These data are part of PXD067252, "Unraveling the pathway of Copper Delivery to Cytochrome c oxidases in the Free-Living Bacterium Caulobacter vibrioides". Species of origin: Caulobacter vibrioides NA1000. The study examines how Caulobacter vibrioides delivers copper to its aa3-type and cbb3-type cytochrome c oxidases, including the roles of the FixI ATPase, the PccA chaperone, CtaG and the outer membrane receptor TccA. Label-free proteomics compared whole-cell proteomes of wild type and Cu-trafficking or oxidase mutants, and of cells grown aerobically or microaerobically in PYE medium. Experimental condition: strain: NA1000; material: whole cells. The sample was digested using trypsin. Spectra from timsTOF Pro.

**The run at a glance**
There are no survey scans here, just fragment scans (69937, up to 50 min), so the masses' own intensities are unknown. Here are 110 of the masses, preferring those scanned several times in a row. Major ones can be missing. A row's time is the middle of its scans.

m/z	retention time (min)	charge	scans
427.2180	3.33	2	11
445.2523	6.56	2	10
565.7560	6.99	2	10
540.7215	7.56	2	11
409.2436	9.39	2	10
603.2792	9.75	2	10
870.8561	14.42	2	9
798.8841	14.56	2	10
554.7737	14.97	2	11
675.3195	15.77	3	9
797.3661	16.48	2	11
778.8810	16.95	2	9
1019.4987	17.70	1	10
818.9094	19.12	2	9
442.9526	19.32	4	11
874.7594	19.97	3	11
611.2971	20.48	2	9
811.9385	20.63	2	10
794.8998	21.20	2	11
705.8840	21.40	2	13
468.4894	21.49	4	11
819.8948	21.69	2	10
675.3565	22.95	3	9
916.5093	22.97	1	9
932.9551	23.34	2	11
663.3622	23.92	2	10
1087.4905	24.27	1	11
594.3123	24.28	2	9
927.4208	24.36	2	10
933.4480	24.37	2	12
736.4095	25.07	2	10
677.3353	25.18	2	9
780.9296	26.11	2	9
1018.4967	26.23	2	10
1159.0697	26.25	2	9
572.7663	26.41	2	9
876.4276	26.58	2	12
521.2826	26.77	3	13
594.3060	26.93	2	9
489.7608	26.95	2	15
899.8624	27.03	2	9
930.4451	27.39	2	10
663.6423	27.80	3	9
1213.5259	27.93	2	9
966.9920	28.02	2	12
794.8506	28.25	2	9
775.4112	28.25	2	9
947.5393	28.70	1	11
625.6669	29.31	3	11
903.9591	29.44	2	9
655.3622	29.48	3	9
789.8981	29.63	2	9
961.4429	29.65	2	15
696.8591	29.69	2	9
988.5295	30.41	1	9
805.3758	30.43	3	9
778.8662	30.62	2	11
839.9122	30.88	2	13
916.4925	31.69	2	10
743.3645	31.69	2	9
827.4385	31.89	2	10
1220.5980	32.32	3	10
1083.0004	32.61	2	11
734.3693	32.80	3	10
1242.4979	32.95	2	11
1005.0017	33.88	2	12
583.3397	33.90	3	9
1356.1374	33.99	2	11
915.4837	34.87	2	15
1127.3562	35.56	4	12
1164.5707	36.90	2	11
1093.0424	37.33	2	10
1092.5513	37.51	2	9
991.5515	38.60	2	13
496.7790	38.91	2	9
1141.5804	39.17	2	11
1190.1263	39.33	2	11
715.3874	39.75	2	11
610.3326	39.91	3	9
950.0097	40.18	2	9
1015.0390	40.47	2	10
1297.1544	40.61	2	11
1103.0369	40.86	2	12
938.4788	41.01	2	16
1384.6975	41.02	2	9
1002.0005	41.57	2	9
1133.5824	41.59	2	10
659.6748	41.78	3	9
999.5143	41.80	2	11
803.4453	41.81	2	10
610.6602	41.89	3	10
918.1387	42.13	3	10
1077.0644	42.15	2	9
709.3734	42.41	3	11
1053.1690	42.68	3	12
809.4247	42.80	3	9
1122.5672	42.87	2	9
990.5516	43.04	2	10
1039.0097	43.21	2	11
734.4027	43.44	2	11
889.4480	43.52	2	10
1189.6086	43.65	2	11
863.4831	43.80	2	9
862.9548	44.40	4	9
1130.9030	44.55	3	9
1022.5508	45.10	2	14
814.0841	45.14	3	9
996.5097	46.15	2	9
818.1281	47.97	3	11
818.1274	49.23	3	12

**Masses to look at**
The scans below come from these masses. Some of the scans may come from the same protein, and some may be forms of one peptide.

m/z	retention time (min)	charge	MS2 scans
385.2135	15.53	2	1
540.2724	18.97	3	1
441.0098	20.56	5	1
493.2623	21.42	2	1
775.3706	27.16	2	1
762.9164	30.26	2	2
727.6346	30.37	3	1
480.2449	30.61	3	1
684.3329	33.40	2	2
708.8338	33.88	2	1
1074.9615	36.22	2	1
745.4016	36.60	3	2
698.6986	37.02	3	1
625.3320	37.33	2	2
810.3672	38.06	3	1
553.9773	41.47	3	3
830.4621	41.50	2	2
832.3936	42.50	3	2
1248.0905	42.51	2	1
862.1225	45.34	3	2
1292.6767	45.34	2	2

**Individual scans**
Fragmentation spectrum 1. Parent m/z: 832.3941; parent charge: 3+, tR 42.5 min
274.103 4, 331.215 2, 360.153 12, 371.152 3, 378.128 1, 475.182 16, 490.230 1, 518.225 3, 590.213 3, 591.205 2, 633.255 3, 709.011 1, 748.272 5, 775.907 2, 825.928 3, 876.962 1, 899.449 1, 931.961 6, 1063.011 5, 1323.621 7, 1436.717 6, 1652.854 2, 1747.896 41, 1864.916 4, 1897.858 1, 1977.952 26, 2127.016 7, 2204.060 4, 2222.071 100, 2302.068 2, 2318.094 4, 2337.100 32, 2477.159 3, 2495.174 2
Peak assignments: 2222.07: y_19, 1747.90: y_15, 2337.10: y_20, 1977.95: y_17, 475.18: DPFD internal, 360.15: DPF internal, 1323.62: y_11, 931.96: y_16 2+, 1436.72: y_12, 1063.01: y_18 2+, 748.27: b_7, 274.10: b_3, 2204.06: y_19-H2O, 518.23: b_5, 371.15: b_4, 825.93: y_14 2+, 633.26: b_6, 2495.17: parent, 331.22: y_2, 490.23: a_5, 378.13: FDD internal
Putative peptide: SADPFDDPTILGNYLATEEDRR (90%)
Source protein: Choline dehydrogenase (CCNA_02725, A0A0H3CBD0)

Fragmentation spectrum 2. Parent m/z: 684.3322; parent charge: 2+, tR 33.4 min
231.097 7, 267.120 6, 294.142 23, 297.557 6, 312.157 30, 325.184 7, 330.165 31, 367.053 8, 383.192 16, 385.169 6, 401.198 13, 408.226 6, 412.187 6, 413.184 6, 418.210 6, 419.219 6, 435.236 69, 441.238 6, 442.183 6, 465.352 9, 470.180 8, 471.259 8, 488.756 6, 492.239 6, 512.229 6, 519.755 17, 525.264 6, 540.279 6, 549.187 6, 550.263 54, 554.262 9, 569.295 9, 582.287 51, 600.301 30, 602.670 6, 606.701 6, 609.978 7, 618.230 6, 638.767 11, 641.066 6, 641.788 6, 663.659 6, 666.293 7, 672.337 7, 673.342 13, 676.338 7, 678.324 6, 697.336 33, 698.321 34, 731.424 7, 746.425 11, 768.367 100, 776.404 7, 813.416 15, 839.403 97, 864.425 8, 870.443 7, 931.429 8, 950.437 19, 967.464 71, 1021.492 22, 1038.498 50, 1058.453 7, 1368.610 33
Peak assignments: 768.37: y_6, 839.40: y_7, 967.46: y_8, 435.24: y_3, 550.26: y_4, 582.29: b_6-H2O, 1038.50: y_9, 697.34: y_5, 330.17: b_3, 312.16: b_3-H2O, 600.30: b_6, 950.44: y_8-NH3, 519.76: y_9 2+, 383.19: b_4-H2O, 401.20: b_4, 569.30: y_10 2+, 231.10: b_2, 418.21: y_3-NH3, 512.23: b_5-NH3
Putative peptide: ETVAQAAFDPYR (99%)
Source protein: Choline dehydrogenase (CCNA_02725, A0A0H3CBD0)

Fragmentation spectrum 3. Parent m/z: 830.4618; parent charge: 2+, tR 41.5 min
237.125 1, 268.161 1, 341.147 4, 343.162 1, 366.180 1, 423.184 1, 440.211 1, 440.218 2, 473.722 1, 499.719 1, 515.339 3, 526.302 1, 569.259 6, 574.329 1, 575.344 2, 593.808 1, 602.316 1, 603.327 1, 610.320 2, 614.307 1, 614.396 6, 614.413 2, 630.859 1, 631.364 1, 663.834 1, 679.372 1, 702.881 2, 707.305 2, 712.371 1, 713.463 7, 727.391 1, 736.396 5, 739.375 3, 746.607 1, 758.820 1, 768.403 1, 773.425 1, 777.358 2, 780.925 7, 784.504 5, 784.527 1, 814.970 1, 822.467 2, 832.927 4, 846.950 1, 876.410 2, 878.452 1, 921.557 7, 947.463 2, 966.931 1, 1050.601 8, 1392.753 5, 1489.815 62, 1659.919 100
Peak assignments: 1659.92: parent, 1489.82: y_13, 1050.60: y_9, 713.46: y_6, 921.56: y_8, 780.93: y_14 2+, 614.40: y_5, 569.26: PNEVE internal, 1392.75: y_12, 736.40: y_13-H2O 2+, 784.50: y_7, 341.15: PNE internal, 515.34: y_4, 739.38: b_7, 575.34: y_10 2+, 876.41: b_8, 947.46: b_9, 610.32: b_6, 631.36: y_11-H2O 2+ 13C, 630.86: y_11-H2O 2+, 343.16: NEV internal, 268.16: b_3, 440.21: PNEV internal
Putative peptide: VAPNEVEHAVVNLLR (99%)
Source protein: DEAD-box RNA helicase-like protein (CCNA_01546, A0A0H3C896)

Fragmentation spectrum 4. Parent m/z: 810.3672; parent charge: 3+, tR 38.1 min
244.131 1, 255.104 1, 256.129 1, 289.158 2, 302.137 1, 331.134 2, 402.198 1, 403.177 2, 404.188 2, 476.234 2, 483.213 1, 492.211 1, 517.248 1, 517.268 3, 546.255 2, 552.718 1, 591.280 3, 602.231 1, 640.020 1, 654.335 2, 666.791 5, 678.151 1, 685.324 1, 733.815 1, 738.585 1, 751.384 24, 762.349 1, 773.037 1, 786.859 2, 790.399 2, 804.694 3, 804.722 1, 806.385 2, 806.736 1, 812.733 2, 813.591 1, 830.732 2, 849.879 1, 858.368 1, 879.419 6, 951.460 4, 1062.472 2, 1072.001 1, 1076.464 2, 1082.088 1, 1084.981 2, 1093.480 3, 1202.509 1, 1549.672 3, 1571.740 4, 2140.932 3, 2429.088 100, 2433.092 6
Peak assignments: 2429.09: parent, 751.38: y_6, 879.42: y_14 2+, 666.79: b_11-NH3 2+, 951.46: y_8, 1571.74: y_13, 1549.67: b_13, 804.69: parent-NH3 3+, 591.28: y_10 2+, 2140.93: b_18, 517.27: y_4, 1093.48: y_18 2+, 404.19: y_3, 654.34: y_5, 476.23: y_8 2+, 289.16: y_2, 1062.47: b_9, 1084.98: y_18-NH3 2+, 244.13: b_2, 858.37: b_7, 302.14: TEA internal
Putative peptide: DKGEQNWGFWTEAEPHLDNR (99%)
Source protein: Choline dehydrogenase (CCNA_02725, A0A0H3CBD0)

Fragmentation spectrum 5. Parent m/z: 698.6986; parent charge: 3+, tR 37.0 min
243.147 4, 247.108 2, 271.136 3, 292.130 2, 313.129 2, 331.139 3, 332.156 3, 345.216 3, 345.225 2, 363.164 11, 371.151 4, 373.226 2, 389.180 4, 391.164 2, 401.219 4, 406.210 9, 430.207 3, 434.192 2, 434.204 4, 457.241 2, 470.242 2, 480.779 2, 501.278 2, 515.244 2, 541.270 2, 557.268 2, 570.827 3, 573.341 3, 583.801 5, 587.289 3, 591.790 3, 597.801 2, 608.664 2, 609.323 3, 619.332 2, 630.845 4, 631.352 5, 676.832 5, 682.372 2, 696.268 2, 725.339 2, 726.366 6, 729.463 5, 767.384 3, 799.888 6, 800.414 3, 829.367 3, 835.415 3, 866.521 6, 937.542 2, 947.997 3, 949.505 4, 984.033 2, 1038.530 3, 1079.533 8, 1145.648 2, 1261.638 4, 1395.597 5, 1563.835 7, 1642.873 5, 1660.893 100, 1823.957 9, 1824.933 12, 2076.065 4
Peak assignments: 1660.89: y_16, 1823.96: y_17, 406.21: a_5, 1563.84: y_15, 866.52: y_8, 729.46: y_7, 1642.87: y_16-H2O, 631.35: y_12 2+ 13C, 434.20: b_5, 389.18: AYPG internal, 401.22: PGFV internal, 630.85: y_12 2+, 948.00: y_18 2+, 345.23: y_3, 1145.65: y_11
Putative peptide: GAAAYPGFVDAHAHLTGIGLR (99%)
Source protein: Metal-dependent hydrolase (CCNA_00695, A0A0H3C7L1)

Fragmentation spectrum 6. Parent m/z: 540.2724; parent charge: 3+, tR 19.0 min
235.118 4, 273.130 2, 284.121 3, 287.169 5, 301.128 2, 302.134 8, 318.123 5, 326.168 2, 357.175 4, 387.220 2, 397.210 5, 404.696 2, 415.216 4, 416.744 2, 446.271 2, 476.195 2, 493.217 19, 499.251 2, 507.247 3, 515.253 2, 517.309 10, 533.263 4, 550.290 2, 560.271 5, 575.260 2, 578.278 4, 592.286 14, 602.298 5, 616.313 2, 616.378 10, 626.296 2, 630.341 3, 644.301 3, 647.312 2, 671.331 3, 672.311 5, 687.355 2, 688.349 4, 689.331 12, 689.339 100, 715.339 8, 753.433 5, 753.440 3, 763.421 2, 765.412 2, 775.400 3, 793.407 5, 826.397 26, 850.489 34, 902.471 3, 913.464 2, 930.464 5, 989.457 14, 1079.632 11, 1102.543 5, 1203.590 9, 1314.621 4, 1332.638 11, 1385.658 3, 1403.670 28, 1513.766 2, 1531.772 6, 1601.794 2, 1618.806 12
Peak assignments: 689.34: y_6, 1403.67: y_12, 826.40: y_7, 493.22: y_4, 592.29: y_5, 989.46: y_8, 1618.81: parent, 1332.64: y_11, 1203.59: y_10, 302.13: AET internal, 1531.77: y_13, 793.41: b_7, 672.31: y_6-NH3, 930.46: b_8, 602.30: y_10 2+, 397.21: b_7 2+, 318.12: y_2-NH3, 1102.54: y_9, 287.17: b_3, 235.12: HP internal, 415.22: AETI internal, 1314.62: y_11-H2O, 284.12: AET-H2O internal, 775.40: b_7-H2O, 671.33: y_6-H2O, 1385.66: y_12-H2O, 507.25: ETIY internal, 630.34: b_6, 902.47: a_8, 301.13: YH internal, 765.41: a_7, 404.70: y_7-H2O 2+, 499.25: b_5-H2O, 1513.77: y_13-H2O, 575.26: y_5-NH3, 476.20: y_4-NH3
Putative peptide: SKAETIYHPVGTC(cam)R (99%)
Source protein: Choline dehydrogenase (CCNA_02725, A0A0H3CBD0)

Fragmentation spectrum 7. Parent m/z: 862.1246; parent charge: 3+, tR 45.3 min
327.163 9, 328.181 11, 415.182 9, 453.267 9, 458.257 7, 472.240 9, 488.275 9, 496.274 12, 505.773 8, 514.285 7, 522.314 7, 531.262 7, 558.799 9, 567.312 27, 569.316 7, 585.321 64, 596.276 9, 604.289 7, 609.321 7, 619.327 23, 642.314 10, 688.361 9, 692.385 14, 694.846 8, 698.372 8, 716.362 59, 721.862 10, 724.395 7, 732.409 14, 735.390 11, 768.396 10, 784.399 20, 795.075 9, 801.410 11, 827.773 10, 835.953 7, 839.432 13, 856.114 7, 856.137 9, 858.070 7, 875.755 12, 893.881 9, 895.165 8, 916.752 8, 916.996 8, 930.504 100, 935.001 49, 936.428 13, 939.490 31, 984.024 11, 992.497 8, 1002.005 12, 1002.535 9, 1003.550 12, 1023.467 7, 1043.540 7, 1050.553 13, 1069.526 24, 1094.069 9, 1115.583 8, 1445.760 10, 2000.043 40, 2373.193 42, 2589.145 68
Peak assignments: 930.50: y_8, 585.32: b_6, 716.36: b_7, 935.00: y_18 2+, 2000.04: y_19, 567.31: b_6-H2O, 619.33: y_5, 732.41: y_6, 328.18: b_3, 488.28: y_4, 1115.58: y_10, 856.11: parent-H2O 3+, 835.95: y_16 2+
Putative peptide: VIDASVMPTLIGGNTNAPTIMIAER (90%)
Source protein: Choline dehydrogenase (CCNA_02725, A0A0H3CBD0)

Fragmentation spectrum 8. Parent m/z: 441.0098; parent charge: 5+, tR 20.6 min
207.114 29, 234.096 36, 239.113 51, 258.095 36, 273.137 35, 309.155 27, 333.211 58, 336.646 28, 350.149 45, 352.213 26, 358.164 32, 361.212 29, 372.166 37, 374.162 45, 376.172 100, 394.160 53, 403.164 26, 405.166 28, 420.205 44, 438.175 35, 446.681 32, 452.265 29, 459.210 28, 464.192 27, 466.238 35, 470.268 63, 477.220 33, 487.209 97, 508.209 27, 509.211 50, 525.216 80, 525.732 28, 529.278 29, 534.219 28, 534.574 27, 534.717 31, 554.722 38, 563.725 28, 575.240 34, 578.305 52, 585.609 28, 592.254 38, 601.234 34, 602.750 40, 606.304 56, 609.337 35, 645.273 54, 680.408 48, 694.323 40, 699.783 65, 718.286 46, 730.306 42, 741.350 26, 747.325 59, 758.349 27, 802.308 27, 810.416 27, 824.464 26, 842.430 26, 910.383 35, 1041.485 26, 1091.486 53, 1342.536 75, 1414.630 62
Peak assignments: 470.27: y_4, 333.21: y_3, 645.27: b_6-H2O, 680.41: y_6, 592.25: b_5, 554.72: b_11-H2O 2+, 446.68: b_9 2+, 452.27: y_4-H2O, 529.28: y_11-H2O 2+, 563.73: b_11 2+, 741.35: y_15 2+, 824.46: y_8
Putative peptide: SETHHAGGDAYHGGSGPLHVSK (90%)
Source protein: Choline dehydrogenase (CCNA_02725, A0A0H3CBD0)

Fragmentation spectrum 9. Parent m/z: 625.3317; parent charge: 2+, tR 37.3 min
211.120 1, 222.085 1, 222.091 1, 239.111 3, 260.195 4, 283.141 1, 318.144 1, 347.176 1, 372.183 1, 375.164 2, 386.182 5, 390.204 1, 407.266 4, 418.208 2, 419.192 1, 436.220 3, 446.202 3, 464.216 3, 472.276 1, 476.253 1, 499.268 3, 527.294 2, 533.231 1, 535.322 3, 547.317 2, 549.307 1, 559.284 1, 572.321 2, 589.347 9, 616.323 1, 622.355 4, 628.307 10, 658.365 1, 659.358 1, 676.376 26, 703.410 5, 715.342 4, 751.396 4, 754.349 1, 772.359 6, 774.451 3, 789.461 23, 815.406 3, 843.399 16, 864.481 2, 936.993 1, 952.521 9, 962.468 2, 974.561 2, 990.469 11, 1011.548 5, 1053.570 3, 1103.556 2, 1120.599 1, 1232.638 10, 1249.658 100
Peak assignments: none
Putative peptide: unassigned

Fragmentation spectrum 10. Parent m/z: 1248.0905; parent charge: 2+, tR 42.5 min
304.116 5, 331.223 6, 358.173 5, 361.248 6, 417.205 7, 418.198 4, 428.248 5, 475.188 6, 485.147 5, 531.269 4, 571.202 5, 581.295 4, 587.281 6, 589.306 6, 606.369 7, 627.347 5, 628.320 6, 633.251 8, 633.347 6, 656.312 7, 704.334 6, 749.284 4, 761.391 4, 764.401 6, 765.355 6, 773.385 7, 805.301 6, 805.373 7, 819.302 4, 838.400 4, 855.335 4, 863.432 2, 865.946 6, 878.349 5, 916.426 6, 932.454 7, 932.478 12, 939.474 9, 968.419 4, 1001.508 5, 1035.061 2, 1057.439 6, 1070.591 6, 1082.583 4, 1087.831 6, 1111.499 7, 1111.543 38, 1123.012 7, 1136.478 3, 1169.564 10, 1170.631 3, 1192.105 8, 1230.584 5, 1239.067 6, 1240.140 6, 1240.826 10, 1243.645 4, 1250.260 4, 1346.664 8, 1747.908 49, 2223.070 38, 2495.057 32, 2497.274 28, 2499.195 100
Same neutral mass as scan 1, at another charge and at about the same time. Recurring here: that scan's b_6, y_2 and y_15.
Peak assignments: 1747.91: y_15, 1111.54: y_19 2+, 633.25: b_6, 805.37: y_6, 1239.07: parent-H2O 2+, 331.22: y_2, 865.95: y_15-NH3 2+, 704.33: y_5
Putative peptide: SADPFDDPTILGNYLATEEDRR (90%)
Source protein: Choline dehydrogenase (CCNA_02725, A0A0H3CBD0)

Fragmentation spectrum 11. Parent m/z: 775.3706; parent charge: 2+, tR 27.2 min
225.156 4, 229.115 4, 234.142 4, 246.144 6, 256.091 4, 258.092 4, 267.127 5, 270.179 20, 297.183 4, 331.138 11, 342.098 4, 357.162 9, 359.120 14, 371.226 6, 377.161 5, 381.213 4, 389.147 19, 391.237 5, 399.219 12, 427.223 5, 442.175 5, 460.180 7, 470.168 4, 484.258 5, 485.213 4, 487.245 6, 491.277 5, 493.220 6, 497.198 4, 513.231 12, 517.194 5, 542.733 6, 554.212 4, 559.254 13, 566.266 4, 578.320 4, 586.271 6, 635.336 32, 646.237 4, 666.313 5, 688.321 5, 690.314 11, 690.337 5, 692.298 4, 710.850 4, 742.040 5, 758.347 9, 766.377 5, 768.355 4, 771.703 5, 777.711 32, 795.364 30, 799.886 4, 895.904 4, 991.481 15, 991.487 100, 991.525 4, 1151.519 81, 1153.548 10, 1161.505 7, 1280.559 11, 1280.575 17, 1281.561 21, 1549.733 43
Peak assignments: 991.49: y_10, 1151.52: y_11, 1549.73: parent, 635.34: y_7, 795.36: y_8, 270.18: b_3, 389.15: VEC(cam) internal, 559.25: b_5, 399.22: b_4, 1280.56: y_12, 690.31: y_13 2+, 487.25: y_10-H2O 2+, 371.23: a_4, 766.38: parent-H2O 2+, 491.28: y_5, 578.32: y_6, 381.21: b_4-H2O, 258.09: C(cam)P internal, 234.14: y_2
Putative peptide: GLVEC(cam)PVC(cam)GSTGVSK (99%)
Source protein: DUF1178 domain-containing protein (CCNA_00870, A0A0H3C6Q1)

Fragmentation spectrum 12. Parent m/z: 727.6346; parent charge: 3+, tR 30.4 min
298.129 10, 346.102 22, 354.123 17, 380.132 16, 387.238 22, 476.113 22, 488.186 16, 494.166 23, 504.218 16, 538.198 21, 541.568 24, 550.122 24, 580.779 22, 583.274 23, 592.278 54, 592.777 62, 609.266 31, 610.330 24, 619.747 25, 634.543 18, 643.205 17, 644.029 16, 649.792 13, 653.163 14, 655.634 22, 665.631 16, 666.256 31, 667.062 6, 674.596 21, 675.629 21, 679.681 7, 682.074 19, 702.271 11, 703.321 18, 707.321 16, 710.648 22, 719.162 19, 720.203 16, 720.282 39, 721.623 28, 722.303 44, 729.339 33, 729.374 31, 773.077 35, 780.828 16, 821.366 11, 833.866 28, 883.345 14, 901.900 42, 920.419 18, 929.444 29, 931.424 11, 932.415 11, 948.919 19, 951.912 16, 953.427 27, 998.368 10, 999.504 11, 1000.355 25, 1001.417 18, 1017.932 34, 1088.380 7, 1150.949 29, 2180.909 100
Peak assignments: 2180.91: parent, 592.78: y_10 2+ 13C, 592.28: y_10 2+, 722.30: y_6, 721.62: parent-H2O 3+, 583.27: y_10-H2O 2+, 380.13: b_3, 951.91: y_16 2+, 883.35: b_7, 649.79: y_11 2+, 821.37: y_7, 931.42: y_8-H2O, 932.42: y_8-NH3, 998.37: b_8
Putative peptide: MM(ox)TM(ox)NLEDPHQVEDAMEK (50%); M(ox)MTM(ox)NLEDPHQVEDAMEK (40%)
These differ only in where the modification sits.
Source protein: Chemotaxis motA protein (motA, A0A0H3C5K4)

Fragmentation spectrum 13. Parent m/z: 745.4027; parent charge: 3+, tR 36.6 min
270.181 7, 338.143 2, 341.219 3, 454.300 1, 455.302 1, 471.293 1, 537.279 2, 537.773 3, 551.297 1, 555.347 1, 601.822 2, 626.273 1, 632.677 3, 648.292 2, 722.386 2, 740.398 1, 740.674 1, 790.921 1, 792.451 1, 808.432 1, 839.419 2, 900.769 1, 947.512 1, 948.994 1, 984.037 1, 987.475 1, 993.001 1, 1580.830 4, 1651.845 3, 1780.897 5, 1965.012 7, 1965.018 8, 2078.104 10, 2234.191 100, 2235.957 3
Peak assignments: 2234.19: parent, 2078.10: y_18, 1965.02: y_17, 270.18: b_3, 1780.90: y_15, 1580.83: y_13, 1651.85: y_14, 341.22: b_4, 839.42: y_7, 537.28: y_9 2+, 338.14: EAH internal, 722.39: y_12 2+, 947.51: y_16 2+, 790.92: y_13 2+, 454.30: b_5
Putative peptide: GVIALEAHIEKPHESTIFSR (90%)
Source protein: Chemotaxis motA protein (motA, A0A0H3C5K4)

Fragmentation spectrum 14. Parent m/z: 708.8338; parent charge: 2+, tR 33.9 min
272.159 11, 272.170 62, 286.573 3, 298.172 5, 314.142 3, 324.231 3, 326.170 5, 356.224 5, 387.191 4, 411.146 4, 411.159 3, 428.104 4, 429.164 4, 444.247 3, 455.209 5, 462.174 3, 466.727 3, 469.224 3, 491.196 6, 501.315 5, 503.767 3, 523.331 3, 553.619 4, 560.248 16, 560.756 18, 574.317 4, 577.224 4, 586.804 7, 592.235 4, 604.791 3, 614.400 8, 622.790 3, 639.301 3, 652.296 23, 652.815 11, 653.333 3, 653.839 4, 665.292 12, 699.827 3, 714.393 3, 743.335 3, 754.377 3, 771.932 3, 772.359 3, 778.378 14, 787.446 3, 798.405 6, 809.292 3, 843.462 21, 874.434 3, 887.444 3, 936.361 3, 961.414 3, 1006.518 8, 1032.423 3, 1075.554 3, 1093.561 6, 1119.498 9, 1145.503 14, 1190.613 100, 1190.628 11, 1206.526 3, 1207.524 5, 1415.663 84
Peak assignments: 272.17: y_2, 652.30: y_11 2+, 560.25: y_9 2+, 778.38: y_6, 1145.50: b_10, 665.29: y_5, 1119.50: y_9, 298.17: b_3, 387.19: y_3, 429.16: SPED internal, 639.30: b_6, 1206.53: y_10, 699.83: parent-H2O 2+
Putative peptide: LPSPEDIYDDPR (99%)
Source protein: DEAD-box RNA helicase-like protein (CCNA_01546, A0A0H3C896)

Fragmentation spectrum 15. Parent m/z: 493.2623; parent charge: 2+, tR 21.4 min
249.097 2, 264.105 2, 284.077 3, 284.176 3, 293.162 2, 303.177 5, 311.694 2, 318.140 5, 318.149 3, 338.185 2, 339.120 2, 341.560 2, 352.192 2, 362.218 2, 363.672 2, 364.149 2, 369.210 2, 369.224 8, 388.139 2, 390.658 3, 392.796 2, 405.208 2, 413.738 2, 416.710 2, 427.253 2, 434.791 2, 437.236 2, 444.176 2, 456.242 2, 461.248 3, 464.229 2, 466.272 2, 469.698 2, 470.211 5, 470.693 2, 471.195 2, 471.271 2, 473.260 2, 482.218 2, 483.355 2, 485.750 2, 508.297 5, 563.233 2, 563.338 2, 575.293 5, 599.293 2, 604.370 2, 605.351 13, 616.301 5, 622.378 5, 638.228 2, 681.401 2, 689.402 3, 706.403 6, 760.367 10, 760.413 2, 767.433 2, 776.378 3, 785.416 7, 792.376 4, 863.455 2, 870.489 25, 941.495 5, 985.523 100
Peak assignments: 985.52: parent, 870.49: y_7, 605.35: y_5-NH3, 369.22: y_3, 706.40: y_6-NH3, 622.38: y_5, 303.18: y_5-NH3 2+, 508.30: y_4-NH3, 311.69: y_5 2+, 362.22: y_6 2+, 599.29: b_5-H2O, 352.19: y_3-NH3, 364.15: b_3
Putative peptide: DFTPRPPR (99%)
Source protein: DEAD-box RNA helicase-like protein (CCNA_01546, A0A0H3C896)

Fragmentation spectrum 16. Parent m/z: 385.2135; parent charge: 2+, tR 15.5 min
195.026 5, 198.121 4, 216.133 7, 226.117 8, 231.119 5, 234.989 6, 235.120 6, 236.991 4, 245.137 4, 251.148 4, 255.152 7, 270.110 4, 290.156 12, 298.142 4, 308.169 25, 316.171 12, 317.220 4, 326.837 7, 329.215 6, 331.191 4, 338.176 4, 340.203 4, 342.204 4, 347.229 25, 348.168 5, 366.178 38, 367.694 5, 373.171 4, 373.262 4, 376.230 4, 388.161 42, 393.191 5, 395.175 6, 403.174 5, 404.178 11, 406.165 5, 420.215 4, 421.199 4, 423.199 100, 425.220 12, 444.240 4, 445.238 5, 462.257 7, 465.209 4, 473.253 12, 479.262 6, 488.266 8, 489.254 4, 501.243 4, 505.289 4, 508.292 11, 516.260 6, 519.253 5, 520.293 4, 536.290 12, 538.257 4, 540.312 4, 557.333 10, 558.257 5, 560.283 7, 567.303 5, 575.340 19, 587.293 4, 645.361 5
Peak assignments: 423.20: b_4, 366.18: HLD internal, 347.23: y_3, 308.17: b_3, 575.34: y_5, 290.16: b_3-H2O, 536.29: b_5, 508.29: a_5, 557.33: y_5-H2O, 462.26: y_4, 216.13: y_2-H2O, 329.22: y_3-H2O, 479.26: HLDL internal, 444.24: y_4-H2O, 342.20: LDL internal
Putative peptide: GHLDLSK (85%)
Source protein: DEAD-box RNA helicase-like protein (CCNA_01546, A0A0H3C896)

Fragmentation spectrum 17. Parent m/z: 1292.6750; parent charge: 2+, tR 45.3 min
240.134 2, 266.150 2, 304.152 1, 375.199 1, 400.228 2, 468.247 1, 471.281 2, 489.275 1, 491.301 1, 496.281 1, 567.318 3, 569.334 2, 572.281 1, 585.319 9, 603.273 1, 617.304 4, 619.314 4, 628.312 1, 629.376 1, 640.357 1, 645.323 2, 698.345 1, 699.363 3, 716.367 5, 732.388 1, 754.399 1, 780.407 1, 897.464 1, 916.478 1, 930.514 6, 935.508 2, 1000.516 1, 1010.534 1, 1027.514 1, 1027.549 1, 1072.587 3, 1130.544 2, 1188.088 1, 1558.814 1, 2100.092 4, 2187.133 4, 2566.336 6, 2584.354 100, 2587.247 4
Same neutral mass as scan 7, in a different charge state and at about the same time. Recurring here: scan 7's b_6, b_7, y_5 and y_8.
Peak assignments: 2584.35: parent, 585.32: b_6, 930.51: y_8, 716.37: b_7, 619.31: y_5, 567.32: b_6-H2O, 1000.52: y_19 2+, 468.25: b_5-H2O, 698.35: b_7-H2O, 375.20: y_3, 1027.55: b_10
Putative peptide: VIDASVMPTLIGGNTNAPTIMIAER (90%)
Source protein: Choline dehydrogenase (CCNA_02725, A0A0H3CBD0)

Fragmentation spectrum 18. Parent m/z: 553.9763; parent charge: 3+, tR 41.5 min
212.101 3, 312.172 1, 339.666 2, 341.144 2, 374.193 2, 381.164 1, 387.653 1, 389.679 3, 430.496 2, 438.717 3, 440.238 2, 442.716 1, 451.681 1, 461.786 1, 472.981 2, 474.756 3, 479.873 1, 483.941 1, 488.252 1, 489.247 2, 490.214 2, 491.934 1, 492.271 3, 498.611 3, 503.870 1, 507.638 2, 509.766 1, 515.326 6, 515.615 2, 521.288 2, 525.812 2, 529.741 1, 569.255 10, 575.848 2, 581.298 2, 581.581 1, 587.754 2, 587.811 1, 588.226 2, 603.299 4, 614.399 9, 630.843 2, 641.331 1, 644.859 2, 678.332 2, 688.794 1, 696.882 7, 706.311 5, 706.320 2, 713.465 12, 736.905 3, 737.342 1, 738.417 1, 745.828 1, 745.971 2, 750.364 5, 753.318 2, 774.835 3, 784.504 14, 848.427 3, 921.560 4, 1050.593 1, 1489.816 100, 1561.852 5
Same neutral mass as scan 3, at another charge and at about the same time. Recurring here: scan 3's y_4, y_5, y_6, y_7, y_8, y_9 and y_13.
Peak assignments: 1489.82: y_13, 784.50: y_7, 713.47: y_6, 569.26: PNEVE internal, 614.40: y_5, 696.88: y_12 2+, 515.33: y_4, 706.31: PNEVEH internal, 921.56: y_8, 438.72: b_8 2+, 212.10: PN internal, 736.91: y_13-NH3 2+, 341.14: PNE internal, 525.81: y_9 2+, 1050.59: y_9
Putative peptide: VAPNEVEHAVVNLLR (99%)
Source protein: DEAD-box RNA helicase-like protein (CCNA_01546, A0A0H3C896)

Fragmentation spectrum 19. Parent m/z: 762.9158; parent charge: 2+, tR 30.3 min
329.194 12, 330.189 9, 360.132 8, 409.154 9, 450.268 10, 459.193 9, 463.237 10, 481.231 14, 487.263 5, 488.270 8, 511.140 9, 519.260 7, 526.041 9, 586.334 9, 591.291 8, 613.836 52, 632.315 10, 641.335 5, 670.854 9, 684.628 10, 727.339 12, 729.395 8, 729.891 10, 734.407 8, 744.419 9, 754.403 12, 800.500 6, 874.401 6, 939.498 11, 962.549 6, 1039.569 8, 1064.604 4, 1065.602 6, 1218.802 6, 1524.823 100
Peak assignments: 1524.82: parent, 613.84: y_12 2+, 329.19: y_3, 727.34: b_7, 754.40: parent-NH3 2+, 939.50: b_9, 670.85: y_13 2+, 586.33: y_6, 519.26: b_5, 487.26: y_5
Putative peptide: ALNYGAHIVVGTPGR (99%)
Source protein: DEAD-box RNA helicase-like protein (CCNA_01546, A0A0H3C896)

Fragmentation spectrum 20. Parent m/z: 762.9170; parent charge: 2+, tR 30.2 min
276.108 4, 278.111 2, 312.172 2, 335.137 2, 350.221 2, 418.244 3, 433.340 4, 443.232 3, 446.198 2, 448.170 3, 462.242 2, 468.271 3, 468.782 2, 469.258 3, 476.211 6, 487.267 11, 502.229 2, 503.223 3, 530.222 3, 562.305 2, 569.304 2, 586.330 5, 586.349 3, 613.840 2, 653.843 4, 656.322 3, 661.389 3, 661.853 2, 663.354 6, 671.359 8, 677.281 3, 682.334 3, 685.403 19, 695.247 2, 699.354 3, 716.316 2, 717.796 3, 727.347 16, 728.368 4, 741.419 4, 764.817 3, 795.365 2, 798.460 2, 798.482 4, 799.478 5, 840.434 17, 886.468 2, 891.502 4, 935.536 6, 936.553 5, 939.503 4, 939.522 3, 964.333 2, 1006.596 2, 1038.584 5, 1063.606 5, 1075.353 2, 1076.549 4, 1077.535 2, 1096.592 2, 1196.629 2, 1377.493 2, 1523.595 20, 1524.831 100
The same precursor as scan 19 and at about the same time. The peaks in common include scan 19's b_7, b_9, y_5, y_6 and y_12 2+.
Peak assignments: 1524.83: parent, 685.40: y_7, 840.43: b_8, 727.35: b_7, 487.27: y_5, 935.54: y_9, 1063.61: y_11, 1038.58: b_10, 586.33: y_6, 798.48: y_8, 939.50: b_9, 469.26: y_5-H2O, 699.35: a_7, 468.27: y_9 2+, 502.23: b_5-NH3, 661.85: y_13-H2O 2+, 1196.63: b_12, 613.84: y_12 2+, 350.22: HIV internal, 1006.60: y_10, 569.30: y_6-NH3, 335.14: NYG internal, 312.17: y_3-NH3, 462.24: b_4
Putative peptide: ALNYGAHIVVGTPGR (99%)
Source protein: DEAD-box RNA helicase-like protein (CCNA_01546, A0A0H3C896)

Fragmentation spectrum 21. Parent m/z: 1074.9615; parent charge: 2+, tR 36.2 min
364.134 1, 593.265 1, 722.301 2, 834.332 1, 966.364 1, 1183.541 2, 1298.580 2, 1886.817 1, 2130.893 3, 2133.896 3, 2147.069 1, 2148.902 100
Peak assignments: 2148.90: parent, 722.30: b_6, 1183.54: y_10, 1298.58: y_11, 966.36: b_8, 1886.82: y_16, 834.33: b_7-NH3, 593.27: y_5, 364.13: b_3
Putative peptide: MMTMNLEDPHQVEDAMEK (90%)
Source protein: Chemotaxis motA protein (motA, A0A0H3C5K4)

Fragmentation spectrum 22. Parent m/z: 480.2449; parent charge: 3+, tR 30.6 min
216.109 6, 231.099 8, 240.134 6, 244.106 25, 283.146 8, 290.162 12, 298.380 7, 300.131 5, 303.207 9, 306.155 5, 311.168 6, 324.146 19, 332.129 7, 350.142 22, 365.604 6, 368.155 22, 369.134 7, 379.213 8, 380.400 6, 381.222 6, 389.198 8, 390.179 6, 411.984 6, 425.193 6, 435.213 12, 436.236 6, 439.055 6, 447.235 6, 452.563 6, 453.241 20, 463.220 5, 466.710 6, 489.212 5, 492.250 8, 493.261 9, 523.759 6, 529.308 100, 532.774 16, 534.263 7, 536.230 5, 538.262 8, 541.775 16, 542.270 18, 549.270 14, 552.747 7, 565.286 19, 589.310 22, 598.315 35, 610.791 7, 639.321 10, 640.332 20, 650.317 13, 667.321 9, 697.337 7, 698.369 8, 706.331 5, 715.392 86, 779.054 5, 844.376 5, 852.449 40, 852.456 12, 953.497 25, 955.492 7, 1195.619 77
Peak assignments: 529.31: y_4, 715.39: y_5, 1195.62: y_9, 852.45: y_6, 598.32: y_9 2+, 244.11: b_2, 953.50: y_7, 589.31: y_9-H2O 2+, 368.16: ETH internal, 324.15: HW internal, 532.77: y_8-H2O 2+, 541.78: y_8 2+, 231.10: ET internal, 698.37: y_5-NH3, 425.19: THW internal, 216.11: a_2, 706.33: b_6-H2O
Putative peptide: GWIETHWPEKR (99%)
Source protein: Metal-dependent hydrolase (CCNA_00695, A0A0H3C7L1)

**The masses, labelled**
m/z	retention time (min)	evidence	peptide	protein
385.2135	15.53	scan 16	GHLDLSK	DEAD-box RNA helicase-like protein (A0A0H3C896)
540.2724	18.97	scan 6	SKAETIYHPVGTC(cam)R	Choline dehydrogenase (A0A0H3CBD0)
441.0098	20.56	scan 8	SETHHAGGDAYHGGSGPLHVSK	Choline dehydrogenase (A0A0H3CBD0)
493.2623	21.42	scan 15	DFTPRPPR	DEAD-box RNA helicase-like protein (A0A0H3C896)
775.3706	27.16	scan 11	GLVEC(cam)PVC(cam)GSTGVSK	DUF1178 domain-containing protein (A0A0H3C6Q1)
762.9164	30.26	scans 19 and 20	ALNYGAHIVVGTPGR	DEAD-box RNA helicase-like protein (A0A0H3C896)
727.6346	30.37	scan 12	MM(ox)TM(ox)NLEDPHQVEDAMEK (site uncertain)	motA
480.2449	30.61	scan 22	GWIETHWPEKR	Metal-dependent hydrolase (A0A0H3C7L1)
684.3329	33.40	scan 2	ETVAQAAFDPYR	Choline dehydrogenase (A0A0H3CBD0)
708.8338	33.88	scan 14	LPSPEDIYDDPR	DEAD-box RNA helicase-like protein (A0A0H3C896)
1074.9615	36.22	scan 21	MMTMNLEDPHQVEDAMEK	motA
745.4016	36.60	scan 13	GVIALEAHIEKPHESTIFSR	motA
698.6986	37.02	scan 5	GAAAYPGFVDAHAHLTGIGLR	Metal-dependent hydrolase (A0A0H3C7L1)
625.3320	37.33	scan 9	unlabelled	-
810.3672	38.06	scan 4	DKGEQNWGFWTEAEPHLDNR	Choline dehydrogenase (A0A0H3CBD0)
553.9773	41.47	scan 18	VAPNEVEHAVVNLLR	DEAD-box RNA helicase-like protein (A0A0H3C896)
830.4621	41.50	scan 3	VAPNEVEHAVVNLLR	DEAD-box RNA helicase-like protein (A0A0H3C896)
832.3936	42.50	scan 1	SADPFDDPTILGNYLATEEDRR	Choline dehydrogenase (A0A0H3CBD0)
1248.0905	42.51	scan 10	SADPFDDPTILGNYLATEEDRR	Choline dehydrogenase (A0A0H3CBD0)
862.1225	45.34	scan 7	VIDASVMPTLIGGNTNAPTIMIAER	Choline dehydrogenase (A0A0H3CBD0)
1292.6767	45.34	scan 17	VIDASVMPTLIGGNTNAPTIMIAER	Choline dehydrogenase (A0A0H3CBD0)

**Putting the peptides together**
- Scans 1, 2, 4, 6, 7, 8, 10 and 17: 6 peptides of Choline dehydrogenase (CCNA_02725, A0A0H3CBD0). These scans cover residues 58-77, 129-150, 400-421, 432-443, 465-478 and 503-527 of its 555 residues.
- Scans 3, 14, 15, 16, 18, 19 and 20: 5 peptides of DEAD-box RNA helicase-like protein (CCNA_01546, A0A0H3C896). These scans cover residues 119-133, 141-147, 225-239, 427-438 and 556-563 of its 741 residues.
- Scans 5 and 22: 2 peptides of Metal-dependent hydrolase (CCNA_00695, A0A0H3C7L1). These scans cover residues 74-94 and 129-139 of its 544 residues.
- Scans 12, 13 and 21: 2 peptides of Chemotaxis motA protein (motA, A0A0H3C5K4). These scans cover residues 95-114 and 134-151 of its 288 residues.